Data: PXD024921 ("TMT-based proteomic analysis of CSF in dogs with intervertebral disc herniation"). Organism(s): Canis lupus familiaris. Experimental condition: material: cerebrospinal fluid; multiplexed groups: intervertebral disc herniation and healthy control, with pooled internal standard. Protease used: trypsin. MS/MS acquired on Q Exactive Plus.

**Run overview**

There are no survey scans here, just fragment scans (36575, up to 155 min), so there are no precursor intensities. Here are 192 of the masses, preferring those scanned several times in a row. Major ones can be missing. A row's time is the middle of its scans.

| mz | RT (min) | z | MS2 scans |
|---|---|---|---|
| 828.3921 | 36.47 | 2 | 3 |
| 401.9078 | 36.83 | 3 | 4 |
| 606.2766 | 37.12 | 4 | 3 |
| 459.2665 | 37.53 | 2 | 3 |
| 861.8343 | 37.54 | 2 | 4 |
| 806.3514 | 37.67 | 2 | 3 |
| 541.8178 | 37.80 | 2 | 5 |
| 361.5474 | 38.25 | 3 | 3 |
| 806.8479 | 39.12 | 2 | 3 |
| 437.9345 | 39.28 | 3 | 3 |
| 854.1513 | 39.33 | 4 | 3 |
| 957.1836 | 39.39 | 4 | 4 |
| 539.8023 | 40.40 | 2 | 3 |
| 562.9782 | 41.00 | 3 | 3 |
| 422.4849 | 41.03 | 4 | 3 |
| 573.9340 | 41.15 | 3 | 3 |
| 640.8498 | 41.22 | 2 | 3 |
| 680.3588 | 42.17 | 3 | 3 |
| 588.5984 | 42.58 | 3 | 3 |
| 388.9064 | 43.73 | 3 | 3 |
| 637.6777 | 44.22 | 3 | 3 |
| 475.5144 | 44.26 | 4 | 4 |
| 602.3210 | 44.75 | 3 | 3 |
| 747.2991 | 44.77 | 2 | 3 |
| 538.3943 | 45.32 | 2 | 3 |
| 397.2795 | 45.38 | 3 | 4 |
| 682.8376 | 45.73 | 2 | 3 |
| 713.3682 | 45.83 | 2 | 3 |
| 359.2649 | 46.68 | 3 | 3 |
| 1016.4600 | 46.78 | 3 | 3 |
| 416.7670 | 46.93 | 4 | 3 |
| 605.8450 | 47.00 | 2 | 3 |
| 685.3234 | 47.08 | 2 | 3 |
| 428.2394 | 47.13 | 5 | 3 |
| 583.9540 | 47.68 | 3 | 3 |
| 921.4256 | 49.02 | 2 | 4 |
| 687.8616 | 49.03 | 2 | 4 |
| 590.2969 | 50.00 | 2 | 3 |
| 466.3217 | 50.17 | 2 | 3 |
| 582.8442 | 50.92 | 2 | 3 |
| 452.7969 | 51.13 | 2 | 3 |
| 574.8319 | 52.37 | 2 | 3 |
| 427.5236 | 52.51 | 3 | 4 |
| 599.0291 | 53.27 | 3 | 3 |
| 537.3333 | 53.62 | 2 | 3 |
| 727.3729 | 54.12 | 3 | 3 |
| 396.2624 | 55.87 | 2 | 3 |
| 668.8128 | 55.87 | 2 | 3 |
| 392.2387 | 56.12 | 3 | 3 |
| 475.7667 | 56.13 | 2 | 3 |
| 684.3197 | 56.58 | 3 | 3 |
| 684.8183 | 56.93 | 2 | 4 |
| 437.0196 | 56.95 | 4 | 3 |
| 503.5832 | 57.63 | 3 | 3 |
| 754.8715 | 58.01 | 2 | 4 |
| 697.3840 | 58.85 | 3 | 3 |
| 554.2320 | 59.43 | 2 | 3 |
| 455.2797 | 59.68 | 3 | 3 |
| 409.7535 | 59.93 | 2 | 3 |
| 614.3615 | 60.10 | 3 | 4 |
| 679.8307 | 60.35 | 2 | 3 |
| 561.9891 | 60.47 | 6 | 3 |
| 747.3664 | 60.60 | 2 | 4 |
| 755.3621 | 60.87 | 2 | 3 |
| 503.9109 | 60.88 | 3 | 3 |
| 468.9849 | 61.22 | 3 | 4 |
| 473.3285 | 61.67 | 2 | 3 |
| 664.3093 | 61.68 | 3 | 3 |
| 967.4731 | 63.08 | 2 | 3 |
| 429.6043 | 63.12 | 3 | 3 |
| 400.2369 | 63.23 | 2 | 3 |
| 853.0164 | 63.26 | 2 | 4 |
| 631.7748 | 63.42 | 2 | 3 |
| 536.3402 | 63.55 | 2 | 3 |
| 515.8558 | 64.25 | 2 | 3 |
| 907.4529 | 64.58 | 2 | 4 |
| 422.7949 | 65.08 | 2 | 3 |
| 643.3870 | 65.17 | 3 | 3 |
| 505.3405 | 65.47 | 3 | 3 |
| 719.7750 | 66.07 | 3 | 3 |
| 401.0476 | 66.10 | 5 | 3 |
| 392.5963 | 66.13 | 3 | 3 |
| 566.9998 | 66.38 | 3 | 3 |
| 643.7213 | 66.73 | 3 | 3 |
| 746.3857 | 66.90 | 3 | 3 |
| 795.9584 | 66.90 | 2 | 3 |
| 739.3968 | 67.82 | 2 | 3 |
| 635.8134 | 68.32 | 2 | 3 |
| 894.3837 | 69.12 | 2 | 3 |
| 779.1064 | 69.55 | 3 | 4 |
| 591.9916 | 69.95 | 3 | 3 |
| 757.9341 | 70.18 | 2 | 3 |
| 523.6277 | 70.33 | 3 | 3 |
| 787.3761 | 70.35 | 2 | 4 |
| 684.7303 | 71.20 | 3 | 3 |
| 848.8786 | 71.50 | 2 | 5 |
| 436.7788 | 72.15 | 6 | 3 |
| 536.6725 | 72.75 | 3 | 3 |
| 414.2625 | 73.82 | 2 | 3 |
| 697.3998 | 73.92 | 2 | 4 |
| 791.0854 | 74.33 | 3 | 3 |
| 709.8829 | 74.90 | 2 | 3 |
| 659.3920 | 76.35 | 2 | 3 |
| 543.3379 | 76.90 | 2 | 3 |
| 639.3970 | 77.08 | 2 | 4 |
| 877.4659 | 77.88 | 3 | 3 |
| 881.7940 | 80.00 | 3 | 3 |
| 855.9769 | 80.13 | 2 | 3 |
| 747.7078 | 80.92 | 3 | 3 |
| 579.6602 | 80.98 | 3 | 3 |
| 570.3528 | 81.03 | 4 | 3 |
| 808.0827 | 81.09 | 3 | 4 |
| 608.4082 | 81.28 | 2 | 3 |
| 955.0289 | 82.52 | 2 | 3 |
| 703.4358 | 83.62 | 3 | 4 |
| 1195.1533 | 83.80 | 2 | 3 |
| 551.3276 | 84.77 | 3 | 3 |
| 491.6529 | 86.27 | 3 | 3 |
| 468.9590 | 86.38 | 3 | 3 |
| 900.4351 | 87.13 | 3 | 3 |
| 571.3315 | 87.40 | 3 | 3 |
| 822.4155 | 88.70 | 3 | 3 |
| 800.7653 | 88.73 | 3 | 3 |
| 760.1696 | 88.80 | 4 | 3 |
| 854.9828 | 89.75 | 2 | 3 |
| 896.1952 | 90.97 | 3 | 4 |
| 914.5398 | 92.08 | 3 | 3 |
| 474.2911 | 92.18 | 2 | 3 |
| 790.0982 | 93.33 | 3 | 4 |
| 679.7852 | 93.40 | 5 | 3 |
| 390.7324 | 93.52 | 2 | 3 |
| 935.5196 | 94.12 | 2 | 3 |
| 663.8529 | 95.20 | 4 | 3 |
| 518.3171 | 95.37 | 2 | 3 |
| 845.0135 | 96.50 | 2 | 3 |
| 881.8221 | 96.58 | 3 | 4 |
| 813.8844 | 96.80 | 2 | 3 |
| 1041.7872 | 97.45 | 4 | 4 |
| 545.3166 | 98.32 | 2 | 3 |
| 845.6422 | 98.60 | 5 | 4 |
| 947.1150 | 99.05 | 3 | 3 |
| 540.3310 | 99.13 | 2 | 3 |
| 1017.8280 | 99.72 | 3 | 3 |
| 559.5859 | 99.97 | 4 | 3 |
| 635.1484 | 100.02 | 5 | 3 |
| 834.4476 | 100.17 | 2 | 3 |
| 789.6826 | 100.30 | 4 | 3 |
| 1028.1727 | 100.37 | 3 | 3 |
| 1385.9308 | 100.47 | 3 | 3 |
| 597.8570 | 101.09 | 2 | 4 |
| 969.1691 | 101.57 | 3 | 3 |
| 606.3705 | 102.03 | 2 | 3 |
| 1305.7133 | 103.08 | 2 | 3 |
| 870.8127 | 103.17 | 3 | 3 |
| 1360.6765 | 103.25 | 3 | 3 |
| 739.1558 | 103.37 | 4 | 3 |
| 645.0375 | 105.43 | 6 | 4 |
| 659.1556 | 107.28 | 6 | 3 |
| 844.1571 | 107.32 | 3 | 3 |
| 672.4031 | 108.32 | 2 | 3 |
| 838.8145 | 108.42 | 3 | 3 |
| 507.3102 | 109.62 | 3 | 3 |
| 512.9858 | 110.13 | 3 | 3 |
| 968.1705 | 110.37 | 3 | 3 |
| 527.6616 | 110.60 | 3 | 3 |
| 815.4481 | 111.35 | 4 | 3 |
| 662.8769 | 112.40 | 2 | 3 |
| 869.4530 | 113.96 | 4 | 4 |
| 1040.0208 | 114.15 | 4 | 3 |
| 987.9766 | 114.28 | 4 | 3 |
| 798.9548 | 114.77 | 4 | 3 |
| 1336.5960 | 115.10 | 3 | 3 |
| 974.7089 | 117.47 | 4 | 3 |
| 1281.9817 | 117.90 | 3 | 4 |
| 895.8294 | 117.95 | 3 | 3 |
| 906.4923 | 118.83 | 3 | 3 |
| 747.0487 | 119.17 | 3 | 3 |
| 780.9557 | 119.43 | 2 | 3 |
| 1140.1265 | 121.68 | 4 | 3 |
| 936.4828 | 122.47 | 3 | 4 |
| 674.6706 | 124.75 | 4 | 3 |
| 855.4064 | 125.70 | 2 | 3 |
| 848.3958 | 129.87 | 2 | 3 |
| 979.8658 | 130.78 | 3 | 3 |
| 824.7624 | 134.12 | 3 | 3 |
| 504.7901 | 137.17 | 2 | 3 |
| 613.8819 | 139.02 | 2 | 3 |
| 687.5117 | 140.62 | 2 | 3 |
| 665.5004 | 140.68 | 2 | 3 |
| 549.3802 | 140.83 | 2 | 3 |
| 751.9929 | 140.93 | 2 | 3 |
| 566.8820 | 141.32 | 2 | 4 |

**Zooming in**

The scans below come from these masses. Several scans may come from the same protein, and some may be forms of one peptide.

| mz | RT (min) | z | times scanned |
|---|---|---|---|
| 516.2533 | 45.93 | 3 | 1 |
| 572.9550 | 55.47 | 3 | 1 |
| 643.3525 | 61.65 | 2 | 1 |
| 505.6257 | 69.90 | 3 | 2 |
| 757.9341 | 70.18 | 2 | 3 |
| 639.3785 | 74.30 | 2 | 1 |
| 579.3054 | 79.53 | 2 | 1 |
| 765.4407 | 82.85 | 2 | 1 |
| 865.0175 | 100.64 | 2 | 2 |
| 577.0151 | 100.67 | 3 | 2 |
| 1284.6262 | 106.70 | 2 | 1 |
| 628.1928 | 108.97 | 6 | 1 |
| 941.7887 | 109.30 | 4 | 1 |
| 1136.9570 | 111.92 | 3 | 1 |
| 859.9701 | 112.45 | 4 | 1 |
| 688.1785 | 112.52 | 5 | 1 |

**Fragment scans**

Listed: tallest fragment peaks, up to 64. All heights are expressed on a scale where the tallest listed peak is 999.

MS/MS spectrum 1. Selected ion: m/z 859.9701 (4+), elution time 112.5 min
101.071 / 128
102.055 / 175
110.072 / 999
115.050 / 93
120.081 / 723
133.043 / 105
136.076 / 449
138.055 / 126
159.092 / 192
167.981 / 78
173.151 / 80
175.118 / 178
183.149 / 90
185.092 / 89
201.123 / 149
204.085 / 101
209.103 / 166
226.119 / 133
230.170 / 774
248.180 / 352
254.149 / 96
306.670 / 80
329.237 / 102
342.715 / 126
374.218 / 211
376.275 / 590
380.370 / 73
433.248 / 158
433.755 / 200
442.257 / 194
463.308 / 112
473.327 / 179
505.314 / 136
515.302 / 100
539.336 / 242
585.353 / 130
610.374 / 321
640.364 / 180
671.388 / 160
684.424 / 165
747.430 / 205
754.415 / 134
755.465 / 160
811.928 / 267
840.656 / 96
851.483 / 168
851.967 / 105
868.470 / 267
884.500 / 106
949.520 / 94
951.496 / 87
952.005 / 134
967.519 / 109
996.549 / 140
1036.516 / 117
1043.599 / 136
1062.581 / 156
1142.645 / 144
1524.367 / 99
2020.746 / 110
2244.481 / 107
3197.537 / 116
Best candidate: [+229.1629]-VADALTTAVAHLDDLPSALSALSDLHAYK[+229.1629] (confidence 90%)
Source protein: a variant or close relative of Hemoglobin subunit alpha (HBA, P60529)
Explained peaks: 376.275 y1 +K[+229.1629], 539.336 y2 +Y, 610.374 y3 +A, 747.430 y4 +H, 374.218 y4²⁺, 1062.581 y7 +SDL, 329.237 b1 +[+229.1629]-V, 515.302 b3 +AD, 1142.645 b10, 640.364 b11²⁺ +H, 754.415 b13²⁺ +LD, 811.928 b14²⁺ +D, 868.470 b15²⁺ +L, 951.496 b17-H2O²⁺, 110.072 immonium H, 136.076 immonium Y, 230.170 tag ion, 952.005 b17-H2O²⁺ M+1

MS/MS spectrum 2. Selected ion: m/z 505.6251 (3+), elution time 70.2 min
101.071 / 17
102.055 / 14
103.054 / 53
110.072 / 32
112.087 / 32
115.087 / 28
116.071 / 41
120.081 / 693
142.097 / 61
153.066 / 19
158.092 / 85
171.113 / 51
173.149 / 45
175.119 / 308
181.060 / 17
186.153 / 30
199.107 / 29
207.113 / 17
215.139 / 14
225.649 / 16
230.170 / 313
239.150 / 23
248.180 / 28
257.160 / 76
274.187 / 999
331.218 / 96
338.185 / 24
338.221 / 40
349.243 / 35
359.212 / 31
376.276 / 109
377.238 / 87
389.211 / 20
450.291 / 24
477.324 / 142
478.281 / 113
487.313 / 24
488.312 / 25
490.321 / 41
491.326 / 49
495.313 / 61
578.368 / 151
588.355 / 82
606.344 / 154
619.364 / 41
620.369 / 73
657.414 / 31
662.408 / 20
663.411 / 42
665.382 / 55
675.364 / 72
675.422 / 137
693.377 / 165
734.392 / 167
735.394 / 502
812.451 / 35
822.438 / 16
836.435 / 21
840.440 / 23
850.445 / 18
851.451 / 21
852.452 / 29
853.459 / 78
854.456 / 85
Best candidate: [+229.1629]-TFQSFPTTK[+229.1629] (confidence 99%)
Source protein: Hemoglobin subunit alpha (HBA, P60529) (or a close relative)
Explained peaks: 376.276 y1 +K[+229.1629], 477.324 y2 +T, 578.368 y3 +T, 675.422 y4 +P, 338.221 y4²⁺, 331.218 b1 +[+229.1629]-T, 478.281 b2 +F, 606.344 b3 +Q, 693.377 b4 +S, 840.440 b5 +F, 657.414 y4-H2O, 675.364 b4-H2O, 822.438 b5-H2O, 450.291 a2, 665.382 a4, 812.451 a5, 101.071 immonium Q, 120.081 immonium F, 230.170 tag ion

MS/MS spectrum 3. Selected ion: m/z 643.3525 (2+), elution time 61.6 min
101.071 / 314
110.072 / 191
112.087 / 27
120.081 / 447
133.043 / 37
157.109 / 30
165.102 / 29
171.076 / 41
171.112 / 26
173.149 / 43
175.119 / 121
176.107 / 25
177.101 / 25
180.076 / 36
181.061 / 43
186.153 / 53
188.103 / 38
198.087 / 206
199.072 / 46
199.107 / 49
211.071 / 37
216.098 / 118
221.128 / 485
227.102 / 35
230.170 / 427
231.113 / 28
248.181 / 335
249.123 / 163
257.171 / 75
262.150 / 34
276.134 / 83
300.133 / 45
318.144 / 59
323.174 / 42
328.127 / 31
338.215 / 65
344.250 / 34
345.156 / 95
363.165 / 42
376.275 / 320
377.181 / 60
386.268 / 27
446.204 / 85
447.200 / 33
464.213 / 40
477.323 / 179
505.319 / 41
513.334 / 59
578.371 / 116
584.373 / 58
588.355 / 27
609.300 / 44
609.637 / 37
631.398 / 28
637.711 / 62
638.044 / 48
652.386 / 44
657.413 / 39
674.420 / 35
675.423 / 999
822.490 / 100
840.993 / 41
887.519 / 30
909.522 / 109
Compared with scan 2, this peptide measures about 229.16 Da lighter. Shared peaks include that scan's y1, y2, y3, y4 and y4²⁺. Moved by the same mass: that scan's b2 to 249.123, b3 to 377.181, b4 to 464.213.
Best candidate: TFQSFPTTK[+229.1629] (confidence 99%)
Source protein: Hemoglobin subunit alpha (HBA, P60529) (or a close relative)
Explained peaks: 376.275 y1 +K[+229.1629], 477.323 y2 +T, 578.371 y3 +T, 675.423 y4 +P, 338.215 y4²⁺, 822.490 y5 +F, 909.522 y6 +S, 249.123 b2 +TF, 377.181 b3 +Q, 464.213 b4 +S, 657.413 y4-H2O, 231.113 b2-H2O, 446.204 b4-H2O, 221.128 a2, 171.112 int(PT-CO), 188.103 int(QS-CO), 198.087 int(QS-H2O), 199.107 int(PT), 216.098 int(QS), 276.134 int(FQ), 345.156 int(FQS-H2O), 363.165 int(FQS), 101.071 immonium Q, 120.081 immonium F, 230.170 tag ion

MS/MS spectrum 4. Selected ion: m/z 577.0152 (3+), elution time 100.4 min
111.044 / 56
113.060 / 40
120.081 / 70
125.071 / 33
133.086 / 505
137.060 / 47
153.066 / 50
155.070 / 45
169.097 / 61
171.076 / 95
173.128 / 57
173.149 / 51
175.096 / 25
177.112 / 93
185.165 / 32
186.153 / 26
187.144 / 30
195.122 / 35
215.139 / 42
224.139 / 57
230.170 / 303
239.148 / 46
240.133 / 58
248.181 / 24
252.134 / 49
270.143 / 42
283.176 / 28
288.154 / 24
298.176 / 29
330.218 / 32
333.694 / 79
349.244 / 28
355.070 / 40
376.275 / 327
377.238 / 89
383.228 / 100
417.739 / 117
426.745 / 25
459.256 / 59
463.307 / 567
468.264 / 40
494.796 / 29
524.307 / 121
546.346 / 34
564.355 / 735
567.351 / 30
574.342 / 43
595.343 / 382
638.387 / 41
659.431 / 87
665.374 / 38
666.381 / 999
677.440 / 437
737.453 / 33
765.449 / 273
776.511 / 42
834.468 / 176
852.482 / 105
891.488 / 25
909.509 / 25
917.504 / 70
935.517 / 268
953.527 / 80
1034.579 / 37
Best candidate: [+229.1629]-FFAAVSTVLTSK[+229.1629] (confidence 99%)
Source protein: Hemoglobin subunit alpha (HBA, P60529) (or a close relative)
Explained peaks: 376.275 y1 +K[+229.1629], 463.307 y2 +S, 564.355 y3 +T, 677.440 y4 +L, 776.511 y5 +V, 377.238 b1 +[+229.1629]-F, 524.307 b2 +F, 595.343 b3 +A, 666.381 b4 +A, 765.449 b5 +V, 852.482 b6 +S, 953.527 b7 +T, 546.346 y3-H2O, 659.431 y4-H2O, 330.218 y4-H2O²⁺, 834.468 b6-H2O, 935.517 b7-H2O, 1034.579 b8-H2O, 349.244 a1, 567.351 a3, 638.387 a4, 737.453 a5, 187.144 int(LT-CO), 215.139 int(LT), 270.143 int(VST-H2O), 288.154 int(VST), 120.081 immonium F, 230.170 tag ion

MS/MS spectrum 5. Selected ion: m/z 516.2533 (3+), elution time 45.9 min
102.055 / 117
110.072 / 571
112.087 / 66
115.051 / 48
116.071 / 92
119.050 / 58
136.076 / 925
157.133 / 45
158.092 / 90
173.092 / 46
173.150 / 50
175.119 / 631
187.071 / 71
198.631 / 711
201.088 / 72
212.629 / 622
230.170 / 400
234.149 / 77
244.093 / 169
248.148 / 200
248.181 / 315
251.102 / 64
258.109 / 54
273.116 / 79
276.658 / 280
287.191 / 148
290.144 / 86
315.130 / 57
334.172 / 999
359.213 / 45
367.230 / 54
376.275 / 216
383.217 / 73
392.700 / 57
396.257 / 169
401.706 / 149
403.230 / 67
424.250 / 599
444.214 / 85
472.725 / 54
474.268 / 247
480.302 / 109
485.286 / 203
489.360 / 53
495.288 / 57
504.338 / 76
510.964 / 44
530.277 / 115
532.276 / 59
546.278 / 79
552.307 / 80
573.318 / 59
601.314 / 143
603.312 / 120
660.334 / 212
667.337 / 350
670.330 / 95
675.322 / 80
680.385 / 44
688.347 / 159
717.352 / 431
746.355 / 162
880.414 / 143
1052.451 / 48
Best candidate: [+229.1629]-GHAGDYGGEALDR (confidence 99%)
Source protein: Hemoglobin subunit alpha (HBA, P60529) (or a close relative)
Explained peaks: 175.119 y1 +R, 290.144 y2 +D, 403.230 y3 +L, 474.268 y4 +A, 603.312 y5 +E, 660.334 y6 +G, 717.352 y7 +G, 880.414 y8 +Y, 287.191 b1 +[+229.1629]-G, 424.250 b2 +H, 212.629 b2²⁺, 495.288 b3 +A, 248.148 b3²⁺, 552.307 b4 +G, 276.658 b4²⁺, 667.337 b5 +D, 334.172 b5²⁺, 444.214 b7²⁺ +YG, 472.725 b8²⁺ +G, 158.092 y1-NH3, 273.116 y2-NH3, 396.257 a2, 115.051 int(GG), 173.092 int(EA-CO), 187.071 int(GE), 201.088 int(EA), 244.093 int(AGD), 258.109 int(GEA), 315.130 int(GGEA), 102.055 immonium E, 110.072 immonium H, 112.087 immonium R-NH3, 136.076 immonium Y, 230.170 tag ion

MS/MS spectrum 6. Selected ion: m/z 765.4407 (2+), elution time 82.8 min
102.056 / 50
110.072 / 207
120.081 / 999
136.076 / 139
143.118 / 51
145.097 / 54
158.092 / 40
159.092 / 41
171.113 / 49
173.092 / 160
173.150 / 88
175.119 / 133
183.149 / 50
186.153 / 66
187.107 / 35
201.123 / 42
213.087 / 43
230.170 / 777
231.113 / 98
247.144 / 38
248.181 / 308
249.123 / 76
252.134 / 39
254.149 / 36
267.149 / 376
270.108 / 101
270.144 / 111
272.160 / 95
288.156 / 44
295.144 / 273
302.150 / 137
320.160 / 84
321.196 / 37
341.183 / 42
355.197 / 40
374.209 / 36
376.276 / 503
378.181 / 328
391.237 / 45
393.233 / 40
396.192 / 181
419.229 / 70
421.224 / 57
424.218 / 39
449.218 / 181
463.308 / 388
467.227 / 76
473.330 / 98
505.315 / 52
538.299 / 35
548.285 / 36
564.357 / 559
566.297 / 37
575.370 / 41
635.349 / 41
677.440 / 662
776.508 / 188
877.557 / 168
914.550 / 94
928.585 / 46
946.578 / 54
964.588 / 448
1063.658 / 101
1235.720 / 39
Best candidate: FFTAVSTVLTSK[+229.1629] (confidence 99%)
Source protein: a variant or close relative of Hemoglobin subunit alpha (HBA, P60529)
Explained peaks: 376.276 y1 +K[+229.1629], 463.308 y2 +S, 564.357 y3 +T, 677.440 y4 +L, 776.508 y5 +V, 877.557 y6 +T, 964.588 y7 +S, 1063.658 y8 +V, 295.144 b2 +FF, 396.192 b3 +T, 467.227 b4 +A, 566.297 b5 +V, 946.578 y7-H2O, 378.181 b3-H2O, 449.218 b4-H2O, 548.285 b5-H2O, 267.149 a2, 538.299 a5, 143.118 int(AV-CO), 145.097 int(TA-CO), 171.113 int(AV), 173.092 int(TA), 187.107 int(VS), 201.123 int(TV), 231.113 int(FT-H2O), 249.123 int(FT), 254.149 int(TAV-H2O), 270.144 int(VST-H2O), 272.160 int(TAV), 288.156 int(VST), 302.150 int(FTA-H2O), 320.160 int(FTA), 419.229 int(FTAV), 120.081 immonium F, 230.170 tag ion

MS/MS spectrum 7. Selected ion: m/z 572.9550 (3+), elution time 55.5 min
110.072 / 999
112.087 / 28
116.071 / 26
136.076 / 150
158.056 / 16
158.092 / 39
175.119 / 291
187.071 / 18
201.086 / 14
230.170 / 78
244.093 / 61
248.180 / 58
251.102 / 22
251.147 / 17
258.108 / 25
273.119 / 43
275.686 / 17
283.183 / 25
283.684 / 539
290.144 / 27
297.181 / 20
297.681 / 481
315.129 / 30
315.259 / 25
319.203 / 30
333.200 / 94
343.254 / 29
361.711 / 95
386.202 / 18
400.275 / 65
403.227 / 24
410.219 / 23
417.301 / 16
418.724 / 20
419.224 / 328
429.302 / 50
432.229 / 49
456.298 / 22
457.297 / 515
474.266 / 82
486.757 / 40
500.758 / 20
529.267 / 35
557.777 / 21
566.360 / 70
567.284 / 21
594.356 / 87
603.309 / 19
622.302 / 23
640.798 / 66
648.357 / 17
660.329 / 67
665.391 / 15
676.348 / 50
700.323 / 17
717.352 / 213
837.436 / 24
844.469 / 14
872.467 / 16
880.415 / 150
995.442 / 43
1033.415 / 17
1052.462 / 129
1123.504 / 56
Compared with scan 5, this peptide measures about 170.11 Da heavier. Recurring here: that scan's y1, y2, y3, y4, y5, y6, y7 and y8. Shifted by that mass, divided by the ion's charge: scan 5's b1 to 457.297 (b3 here), b2 to 594.356 (b4 here), b2²⁺ to 297.681 (b4²⁺ here), b3 to 665.391 (b5 here), b3²⁺ to 333.200 (b5²⁺ here).
Best candidate: [+229.1629]-IGGHAGDYGGEALDR (confidence 99%)
Source protein: Hemoglobin subunit alpha (HBA, P60529) (or a close relative)
Explained peaks: 175.119 y1 +R, 290.144 y2 +D, 403.227 y3 +L, 474.266 y4 +A, 603.309 y5 +E, 660.329 y6 +G, 717.352 y7 +G, 880.415 y8 +Y, 995.442 y9 +D, 1052.462 y10 +G, 1123.504 y11 +A, 343.254 b1 +[+229.1629]-I, 400.275 b2 +G, 457.297 b3 +G, 594.356 b4 +H, 297.681 b4²⁺, 665.391 b5 +A, 333.200 b5²⁺, 361.711 b6²⁺ +G, 837.436 b7 +D, 419.224 b7²⁺, 500.758 b8²⁺ +Y, 529.267 b9²⁺ +G, 557.777 b10²⁺ +G, 622.302 b11²⁺ +E, 158.092 y1-NH3, 273.119 y2-NH3, 386.202 y3-NH3, 700.323 y7-NH3, 410.219 b7-H2O²⁺, 315.259 a1, 429.302 a3, 566.360 a4, 567.284 parent-NH3³⁺, 187.071 int(GE), 201.086 int(EA), 244.093 int(AGD), 258.108 int(GEA), 315.129 int(GGEA), 110.072 immonium H, 112.087 immonium R-NH3, 136.076 immonium Y, 230.170 tag ion

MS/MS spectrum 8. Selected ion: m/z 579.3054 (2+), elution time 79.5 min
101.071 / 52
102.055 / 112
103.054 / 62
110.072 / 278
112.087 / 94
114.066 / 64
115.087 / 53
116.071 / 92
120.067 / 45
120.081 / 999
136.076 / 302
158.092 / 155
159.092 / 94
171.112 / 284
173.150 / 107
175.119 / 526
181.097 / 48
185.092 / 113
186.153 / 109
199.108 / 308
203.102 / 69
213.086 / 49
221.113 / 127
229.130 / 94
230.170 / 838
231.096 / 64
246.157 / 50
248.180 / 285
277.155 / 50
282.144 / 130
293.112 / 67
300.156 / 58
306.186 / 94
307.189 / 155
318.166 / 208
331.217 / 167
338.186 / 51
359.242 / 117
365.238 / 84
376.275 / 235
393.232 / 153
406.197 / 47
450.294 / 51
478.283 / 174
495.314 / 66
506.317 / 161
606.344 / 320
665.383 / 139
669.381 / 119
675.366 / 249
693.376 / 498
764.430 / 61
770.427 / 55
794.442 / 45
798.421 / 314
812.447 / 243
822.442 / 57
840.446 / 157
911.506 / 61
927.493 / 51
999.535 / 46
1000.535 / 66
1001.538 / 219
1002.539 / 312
Relative to scan 2, the neutral mass is about 357.26 Da lighter. The peaks in common include scan 2's b1, b2, b3, b4 and b5. Moved by the same mass: that scan's y2 to 120.067 (y1 here), y3 to 221.113 (y2 here), y4 to 318.166 (y3 here).
Best candidate: [+229.1629]-TFQSFPTT (confidence 99%)
Source protein: Hemoglobin subunit alpha (HBA, P60529) (or a close relative)
Explained peaks: 120.067 y1 +T, 221.113 y2 +T, 318.166 y3 +P, 331.217 b1 +[+229.1629]-T, 478.283 b2 +F, 606.344 b3 +Q, 693.376 b4 +S, 840.446 b5 +F, 102.055 y1-H2O, 203.102 y2-H2O, 300.156 y3-H2O, 675.366 b4-H2O, 822.442 b5-H2O, 450.294 a2, 665.383 a4, 812.447 a5, 101.071 immonium Q, 120.081 immonium F, 230.170 tag ion

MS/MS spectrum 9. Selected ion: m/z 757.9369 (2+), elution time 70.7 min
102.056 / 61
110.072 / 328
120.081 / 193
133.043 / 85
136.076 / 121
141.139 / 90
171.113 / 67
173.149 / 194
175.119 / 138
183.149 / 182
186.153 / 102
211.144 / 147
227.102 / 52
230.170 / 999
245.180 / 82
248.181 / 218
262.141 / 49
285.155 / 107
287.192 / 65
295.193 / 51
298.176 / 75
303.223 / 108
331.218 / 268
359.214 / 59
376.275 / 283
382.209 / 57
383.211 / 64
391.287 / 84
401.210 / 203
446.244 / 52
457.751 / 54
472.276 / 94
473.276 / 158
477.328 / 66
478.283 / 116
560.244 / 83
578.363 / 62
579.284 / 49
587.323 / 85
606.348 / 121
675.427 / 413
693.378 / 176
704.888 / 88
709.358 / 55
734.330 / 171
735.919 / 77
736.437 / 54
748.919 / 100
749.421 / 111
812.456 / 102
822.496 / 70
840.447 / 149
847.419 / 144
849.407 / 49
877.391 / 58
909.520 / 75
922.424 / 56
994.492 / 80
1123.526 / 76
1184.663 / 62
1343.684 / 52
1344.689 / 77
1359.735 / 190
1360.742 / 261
Same neutral mass as scan 2, at another charge. Shared peaks include that scan's b2, b3, b4, b5, y1, y2, y3 and y4.
Best candidate: [+229.1629]-TFQSFPTTK[+229.1629] (confidence 99%)
Source protein: Hemoglobin subunit alpha (HBA, P60529) (or a close relative)
Explained peaks: 376.275 y1 +K[+229.1629], 477.328 y2 +T, 578.363 y3 +T, 675.427 y4 +P, 822.496 y5 +F, 909.520 y6 +S, 1184.663 y8 +FQ, 331.218 b1 +[+229.1629]-T, 478.283 b2 +F, 606.348 b3 +Q, 693.378 b4 +S, 840.447 b5 +F, 303.223 a1, 812.456 a5, 748.919 parent-H2O²⁺, 749.421 parent-NH3²⁺, 120.081 immonium F, 230.170 tag ion

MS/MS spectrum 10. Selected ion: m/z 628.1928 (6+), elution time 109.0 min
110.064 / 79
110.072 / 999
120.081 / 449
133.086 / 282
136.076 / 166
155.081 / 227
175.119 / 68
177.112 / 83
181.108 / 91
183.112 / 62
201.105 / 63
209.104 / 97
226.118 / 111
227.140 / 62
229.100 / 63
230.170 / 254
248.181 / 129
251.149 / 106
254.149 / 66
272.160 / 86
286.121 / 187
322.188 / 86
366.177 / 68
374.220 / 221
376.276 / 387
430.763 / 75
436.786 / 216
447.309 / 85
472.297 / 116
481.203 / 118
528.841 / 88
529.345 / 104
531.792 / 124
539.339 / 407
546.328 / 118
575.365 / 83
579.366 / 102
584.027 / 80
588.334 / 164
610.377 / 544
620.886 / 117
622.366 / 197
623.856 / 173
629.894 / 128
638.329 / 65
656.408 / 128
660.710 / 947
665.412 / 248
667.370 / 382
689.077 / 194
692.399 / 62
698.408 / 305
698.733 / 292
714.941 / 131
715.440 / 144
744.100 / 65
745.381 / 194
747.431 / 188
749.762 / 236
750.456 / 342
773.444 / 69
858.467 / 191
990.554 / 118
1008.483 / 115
Best candidate: [+229.1629]-K[+229.1629]VADALTTAVAHLDDLPGALSALSDLHAYK[+229.1629] (confidence 99%)
Source protein: Hemoglobin subunit alpha (HBA, P60529) (or a close relative)
Explained peaks: 376.276 y1 +K[+229.1629], 539.339 y2 +Y, 610.377 y3 +A, 747.431 y4 +H, 374.220 y4²⁺, 430.763 y5²⁺ +L, 531.792 y7²⁺ +SD, 588.334 y8²⁺ +L, 623.856 y9²⁺ +A, 667.370 y10²⁺ +S, 436.786 b4²⁺, 472.297 b5²⁺ +A, 528.841 b6²⁺ +L, 579.366 b7²⁺ +T, 629.894 b8²⁺ +T, 665.412 b9²⁺ +A, 714.941 b10²⁺ +V, 750.456 b11²⁺ +A, 546.328 b12³⁺ +H, 584.027 b13³⁺ +L, 622.366 b14³⁺ +D, 990.554 b15²⁺ +D, 660.710 b15³⁺, 698.408 b16³⁺ +L, 749.762 b18³⁺ +PG, 773.444 b19³⁺ +A, 620.886 b8-H2O²⁺, 656.408 b9-H2O²⁺, 155.081 int(PG), 181.108 int(AH-CO), 209.104 int(AH), 226.118 int(PGA), 251.149 int(HL), 254.149 int(TAV-H2O), 272.160 int(TAV), 322.188 int(AHL), 366.177 int(HLD), 481.203 int(HLDD), 110.072 immonium H, 136.076 immonium Y, 230.170 tag ion, 529.345 b6²⁺ M+1, 715.440 b10²⁺ M+1

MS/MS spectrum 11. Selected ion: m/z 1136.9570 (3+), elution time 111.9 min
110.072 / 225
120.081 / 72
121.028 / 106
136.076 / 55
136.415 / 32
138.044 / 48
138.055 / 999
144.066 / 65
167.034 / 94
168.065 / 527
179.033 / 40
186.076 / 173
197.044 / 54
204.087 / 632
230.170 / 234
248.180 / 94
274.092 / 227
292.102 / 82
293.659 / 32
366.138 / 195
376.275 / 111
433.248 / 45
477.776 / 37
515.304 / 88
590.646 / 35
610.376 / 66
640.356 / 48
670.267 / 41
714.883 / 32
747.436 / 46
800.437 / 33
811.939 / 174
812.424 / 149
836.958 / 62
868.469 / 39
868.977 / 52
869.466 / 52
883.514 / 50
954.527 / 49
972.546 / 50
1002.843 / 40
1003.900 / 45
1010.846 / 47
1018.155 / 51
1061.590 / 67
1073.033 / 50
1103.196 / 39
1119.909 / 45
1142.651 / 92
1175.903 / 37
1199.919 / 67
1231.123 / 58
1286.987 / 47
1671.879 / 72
Best candidate: [+229.1629]-VADALTTAVAHLDDLPGALSALSDLHAYK[+229.1629] isolated at M+2 (confidence 90%)
Source protein: Hemoglobin subunit alpha (HBA, P60529) (or a close relative)
Explained peaks: 376.275 y1 +K[+229.1629], 610.376 y3 +AY, 747.436 y4 +H, 515.304 b3 +[+229.1629]-VAD, 972.546 b8, 1142.651 b10 +VA, 640.356 b11²⁺ +H, 811.939 b14²⁺ +LDD, 868.469 b15²⁺ +L, 883.514 b7-H2O, 954.527 b8-H2O, 110.072 immonium H, 136.076 immonium Y, 230.170 tag ion, 868.977 b15²⁺ M+1

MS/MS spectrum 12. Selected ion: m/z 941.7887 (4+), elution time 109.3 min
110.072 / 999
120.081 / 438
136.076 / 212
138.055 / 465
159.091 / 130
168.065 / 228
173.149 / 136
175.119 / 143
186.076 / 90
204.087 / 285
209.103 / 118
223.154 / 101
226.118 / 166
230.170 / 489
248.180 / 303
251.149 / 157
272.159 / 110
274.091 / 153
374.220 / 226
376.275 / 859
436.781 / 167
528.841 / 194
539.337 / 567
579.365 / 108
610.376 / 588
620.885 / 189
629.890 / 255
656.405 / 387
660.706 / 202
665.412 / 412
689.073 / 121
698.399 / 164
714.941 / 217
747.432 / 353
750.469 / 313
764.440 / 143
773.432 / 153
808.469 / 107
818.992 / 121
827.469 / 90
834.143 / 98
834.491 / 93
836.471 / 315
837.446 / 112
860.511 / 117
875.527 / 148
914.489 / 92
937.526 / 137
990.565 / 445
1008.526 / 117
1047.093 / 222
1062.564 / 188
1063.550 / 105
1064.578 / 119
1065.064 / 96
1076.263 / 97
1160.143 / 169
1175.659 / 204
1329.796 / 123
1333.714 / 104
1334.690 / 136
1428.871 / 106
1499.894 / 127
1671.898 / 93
Same neutral mass as scan 10, in a different charge state and at about the same time. Shared peaks include that scan's b15³⁺, b16³⁺, b19³⁺, y1, y2, y3, y4 and y4²⁺.
Best candidate: [+229.1629]-K[+229.1629]VADALTTAVAHLDDLPGALSALSDLHAYK[+229.1629] (confidence 99%)
Source protein: Hemoglobin subunit alpha (HBA, P60529) (or a close relative)
Explained peaks: 376.275 y1 +K[+229.1629], 539.337 y2 +Y, 610.376 y3 +A, 747.432 y4 +H, 374.220 y4²⁺, 860.511 y5 +L, 1062.564 y7 +SD, 1175.659 y8 +L, 1333.714 y10 +SA, 1671.898 y14, 836.471 y14²⁺, 1064.578 y18²⁺, 436.781 b4²⁺, 528.841 b6²⁺ +AL, 579.365 b7²⁺ +T, 629.890 b8²⁺ +T, 1329.796 b9 +A, 665.412 b9²⁺, 1428.871 b10 +V, 714.941 b10²⁺, 1499.894 b11 +A, 750.469 b11²⁺, 818.992 b12²⁺ +H, 875.527 b13²⁺ +L, 990.565 b15²⁺ +DD, 660.706 b15³⁺, 1047.093 b16²⁺ +L, 698.399 b16³⁺, 773.432 b19³⁺ +PGA, 827.469 y14-H2O²⁺, 620.885 b8-H2O²⁺, 656.405 b9-H2O²⁺, 937.526 parent-NH3⁴⁺, 209.103 int(AH), 223.154 int(HL-CO), 226.118 int(PGA), 251.149 int(HL), 272.159 int(TAV), 110.072 immonium H, 136.076 immonium Y, 230.170 tag ion

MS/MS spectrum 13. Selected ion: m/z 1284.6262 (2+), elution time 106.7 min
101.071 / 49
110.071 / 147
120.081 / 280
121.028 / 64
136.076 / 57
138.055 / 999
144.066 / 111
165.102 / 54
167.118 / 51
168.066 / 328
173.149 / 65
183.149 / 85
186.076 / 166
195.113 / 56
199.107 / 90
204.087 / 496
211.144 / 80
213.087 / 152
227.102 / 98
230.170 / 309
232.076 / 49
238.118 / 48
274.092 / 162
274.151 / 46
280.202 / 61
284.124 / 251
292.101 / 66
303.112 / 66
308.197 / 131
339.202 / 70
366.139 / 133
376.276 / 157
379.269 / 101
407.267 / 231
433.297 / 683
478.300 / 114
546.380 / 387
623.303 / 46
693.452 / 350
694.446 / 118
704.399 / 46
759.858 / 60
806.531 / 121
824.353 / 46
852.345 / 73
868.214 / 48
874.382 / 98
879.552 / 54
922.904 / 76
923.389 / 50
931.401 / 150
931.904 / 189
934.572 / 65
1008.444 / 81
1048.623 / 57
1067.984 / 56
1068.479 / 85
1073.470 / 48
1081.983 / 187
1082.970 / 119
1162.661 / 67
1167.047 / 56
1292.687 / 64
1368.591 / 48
Best candidate: no reliable match

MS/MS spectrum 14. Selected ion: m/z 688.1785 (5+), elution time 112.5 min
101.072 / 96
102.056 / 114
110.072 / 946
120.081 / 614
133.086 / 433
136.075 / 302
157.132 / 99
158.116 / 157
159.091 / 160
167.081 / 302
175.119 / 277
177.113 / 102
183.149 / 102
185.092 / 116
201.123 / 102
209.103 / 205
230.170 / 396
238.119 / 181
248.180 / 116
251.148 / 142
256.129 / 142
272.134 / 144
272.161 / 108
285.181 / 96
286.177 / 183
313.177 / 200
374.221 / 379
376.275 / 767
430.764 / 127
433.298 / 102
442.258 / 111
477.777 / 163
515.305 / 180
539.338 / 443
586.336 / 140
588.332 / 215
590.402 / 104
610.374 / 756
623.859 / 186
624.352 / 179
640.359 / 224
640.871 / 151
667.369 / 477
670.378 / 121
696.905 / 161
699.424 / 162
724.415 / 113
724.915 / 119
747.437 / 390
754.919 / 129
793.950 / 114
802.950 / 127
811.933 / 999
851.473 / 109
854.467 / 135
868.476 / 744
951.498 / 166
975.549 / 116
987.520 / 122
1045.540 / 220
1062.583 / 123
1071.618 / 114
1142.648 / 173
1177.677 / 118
Same neutral mass as scan 1, at another charge and at about the same time. The peaks in common include scan 1's b14²⁺, b15²⁺, y1, y2, y3, y4, y4²⁺ and y7.
Best candidate: [+229.1629]-VADALTTAVAHLDDLPSALSALSDLHAYK[+229.1629] (confidence 99%)
Source protein: a variant or close relative of Hemoglobin subunit alpha (HBA, P60529)
Explained peaks: 376.275 y1 +K[+229.1629], 539.338 y2 +Y, 610.374 y3 +A, 747.437 y4 +H, 374.221 y4²⁺, 430.764 y5²⁺ +L, 975.549 y6 +D, 1062.583 y7 +S, 588.332 y8²⁺ +L, 623.859 y9²⁺ +A, 667.369 y10²⁺ +S, 802.950 y13²⁺ +SAL, 851.473 y14²⁺ +P, 515.305 b3 +[+229.1629]-VAD, 586.336 b4 +A, 699.424 b5 +L, 1071.618 b9, 1142.648 b10 +A, 640.359 b11²⁺ +H, 696.905 b12²⁺ +L, 811.933 b14²⁺ +DD, 868.476 b15²⁺ +L, 1045.540 y7-NH3, 793.950 y13-H2O²⁺, 951.498 b17-H2O²⁺, 167.081 int(PS-H2O), 185.092 int(PS), 201.123 int(LS), 209.103 int(AH), 238.119 int(PSA-H2O), 251.148 int(HL), 256.129 int(PSA), 272.161 int(TAV), 286.177 int(ALT), 110.072 immonium H, 136.075 immonium Y, 230.170 tag ion

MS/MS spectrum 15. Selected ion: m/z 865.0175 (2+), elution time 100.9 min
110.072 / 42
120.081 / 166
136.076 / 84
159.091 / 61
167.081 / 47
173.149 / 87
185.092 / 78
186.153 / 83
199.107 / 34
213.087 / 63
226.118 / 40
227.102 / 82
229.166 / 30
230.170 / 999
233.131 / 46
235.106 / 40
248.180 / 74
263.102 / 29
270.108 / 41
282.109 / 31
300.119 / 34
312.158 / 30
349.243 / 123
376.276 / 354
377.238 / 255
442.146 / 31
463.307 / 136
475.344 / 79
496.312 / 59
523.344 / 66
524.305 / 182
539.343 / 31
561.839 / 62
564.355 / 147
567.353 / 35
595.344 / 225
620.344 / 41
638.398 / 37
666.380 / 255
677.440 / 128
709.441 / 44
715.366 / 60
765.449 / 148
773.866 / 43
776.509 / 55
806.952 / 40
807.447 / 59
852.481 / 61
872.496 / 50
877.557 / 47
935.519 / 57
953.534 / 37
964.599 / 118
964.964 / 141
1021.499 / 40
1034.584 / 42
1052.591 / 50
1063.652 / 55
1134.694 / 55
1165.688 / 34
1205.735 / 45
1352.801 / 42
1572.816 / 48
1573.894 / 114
Same neutral mass as scan 4, in a different charge state and at about the same time. Recurring here: scan 4's b5, b6, b7, y1, y2, y3, y4 and y5.
Best candidate: [+229.1629]-FFAAVSTVLTSK[+229.1629] (confidence 99%)
Source protein: Hemoglobin subunit alpha (HBA, P60529) (or a close relative)
Explained peaks: 376.276 y1 +K[+229.1629], 463.307 y2 +S, 564.355 y3 +T, 677.440 y4 +L, 776.509 y5 +V, 877.557 y6 +T, 1063.652 y8 +VS, 1134.694 y9 +A, 1205.735 y10 +A, 1352.801 y11 +F, 377.238 b1 +[+229.1629]-F, 524.305 b2 +F, 595.344 b3 +A, 666.380 b4 +A, 765.449 b5 +V, 852.481 b6 +S, 953.534 b7 +T, 1052.591 b8 +V, 1165.688 b9 +L, 935.519 b7-H2O, 1034.584 b8-H2O, 349.243 a1, 496.312 a2, 567.353 a3, 120.081 immonium F, 230.170 tag ion

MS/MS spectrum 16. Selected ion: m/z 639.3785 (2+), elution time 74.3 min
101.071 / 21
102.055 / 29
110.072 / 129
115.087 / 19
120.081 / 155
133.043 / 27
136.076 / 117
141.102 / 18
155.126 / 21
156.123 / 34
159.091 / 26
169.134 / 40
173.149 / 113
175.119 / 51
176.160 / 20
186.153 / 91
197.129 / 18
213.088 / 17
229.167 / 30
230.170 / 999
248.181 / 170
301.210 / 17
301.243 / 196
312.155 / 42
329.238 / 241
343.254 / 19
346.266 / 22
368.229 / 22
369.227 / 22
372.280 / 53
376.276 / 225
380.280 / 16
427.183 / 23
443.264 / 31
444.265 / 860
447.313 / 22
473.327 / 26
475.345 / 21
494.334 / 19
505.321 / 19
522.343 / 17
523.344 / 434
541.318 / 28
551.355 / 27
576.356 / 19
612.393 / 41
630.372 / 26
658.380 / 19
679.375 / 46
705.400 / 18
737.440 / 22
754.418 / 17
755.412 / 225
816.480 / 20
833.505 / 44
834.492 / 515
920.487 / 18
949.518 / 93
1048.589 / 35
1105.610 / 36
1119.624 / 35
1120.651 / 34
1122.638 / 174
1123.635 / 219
Best candidate: [+229.1629]-VDPVN[+0.9840]FK[+229.1629] (confidence 95%)
Source protein: Hemoglobin subunit alpha (HBA, P60529) (or a close relative)
Explained peaks: 376.276 y1 +K[+229.1629], 523.344 y2 +F, 737.440 y4 +VN[+0.9840], 369.227 y4²⁺, 834.492 y5 +P, 949.518 y6 +D, 329.238 b1 +[+229.1629]-V, 444.265 b2 +D, 541.318 b3 +P, 755.412 b5 +VN[+0.9840], 301.243 a1, 630.372 parent-H2O²⁺, 169.134 int(PV-CO), 197.129 int(PV), 213.088 int(DP), 312.155 int(DPV), 427.183 int(DPVN[+0.9840]), 120.081 immonium F, 230.170 tag ion

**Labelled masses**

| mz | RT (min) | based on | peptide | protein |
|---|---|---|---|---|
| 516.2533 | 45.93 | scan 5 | [+229.1629]-GHAGDYGGEALDR | HBA (or a close relative) |
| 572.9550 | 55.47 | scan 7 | [+229.1629]-IGGHAGDYGGEALDR | HBA (or a close relative) |
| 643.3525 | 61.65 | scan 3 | TFQSFPTTK[+229.1629] | HBA (or a close relative) |
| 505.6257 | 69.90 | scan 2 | [+229.1629]-TFQSFPTTK[+229.1629] | HBA (or a close relative) |
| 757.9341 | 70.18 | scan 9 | [+229.1629]-TFQSFPTTK[+229.1629] | HBA (or a close relative) |
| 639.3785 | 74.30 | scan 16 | [+229.1629]-VDPVN[+0.9840]FK[+229.1629] | HBA (or a close relative) |
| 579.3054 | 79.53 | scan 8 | [+229.1629]-TFQSFPTT | HBA (or a close relative) |
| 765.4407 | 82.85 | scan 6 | FFTAVSTVLTSK[+229.1629] | a variant or close relative of HBA |
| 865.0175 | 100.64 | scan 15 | [+229.1629]-FFAAVSTVLTSK[+229.1629] | HBA (or a close relative) |
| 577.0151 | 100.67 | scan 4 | [+229.1629]-FFAAVSTVLTSK[+229.1629] | HBA (or a close relative) |
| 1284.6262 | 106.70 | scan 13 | unknown | - |
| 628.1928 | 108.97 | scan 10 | [+229.1629]-K[+229.1629]VADALTTAVAHLDDLPGALSALSDLHAYK[+229.1629] | HBA (or a close relative) |
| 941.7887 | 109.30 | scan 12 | [+229.1629]-K[+229.1629]VADALTTAVAHLDDLPGALSALSDLHAYK[+229.1629] | HBA (or a close relative) |
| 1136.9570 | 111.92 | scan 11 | [+229.1629]-VADALTTAVAHLDDLPGALSALSDLHAYK[+229.1629] isolated at M+2 | HBA (or a close relative) |
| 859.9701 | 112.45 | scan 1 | [+229.1629]-VADALTTAVAHLDDLPSALSALSDLHAYK[+229.1629] | a variant or close relative of HBA |
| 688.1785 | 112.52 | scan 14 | [+229.1629]-VADALTTAVAHLDDLPSALSALSDLHAYK[+229.1629] | a variant or close relative of HBA |

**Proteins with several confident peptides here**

- Scans 1, 2, 3, 4, 5, 6, 7, 8, 9, 10, 11, 12, 14, 15 and 16: 10 peptides of Hemoglobin subunit alpha (HBA, P60529) or of its close relatives.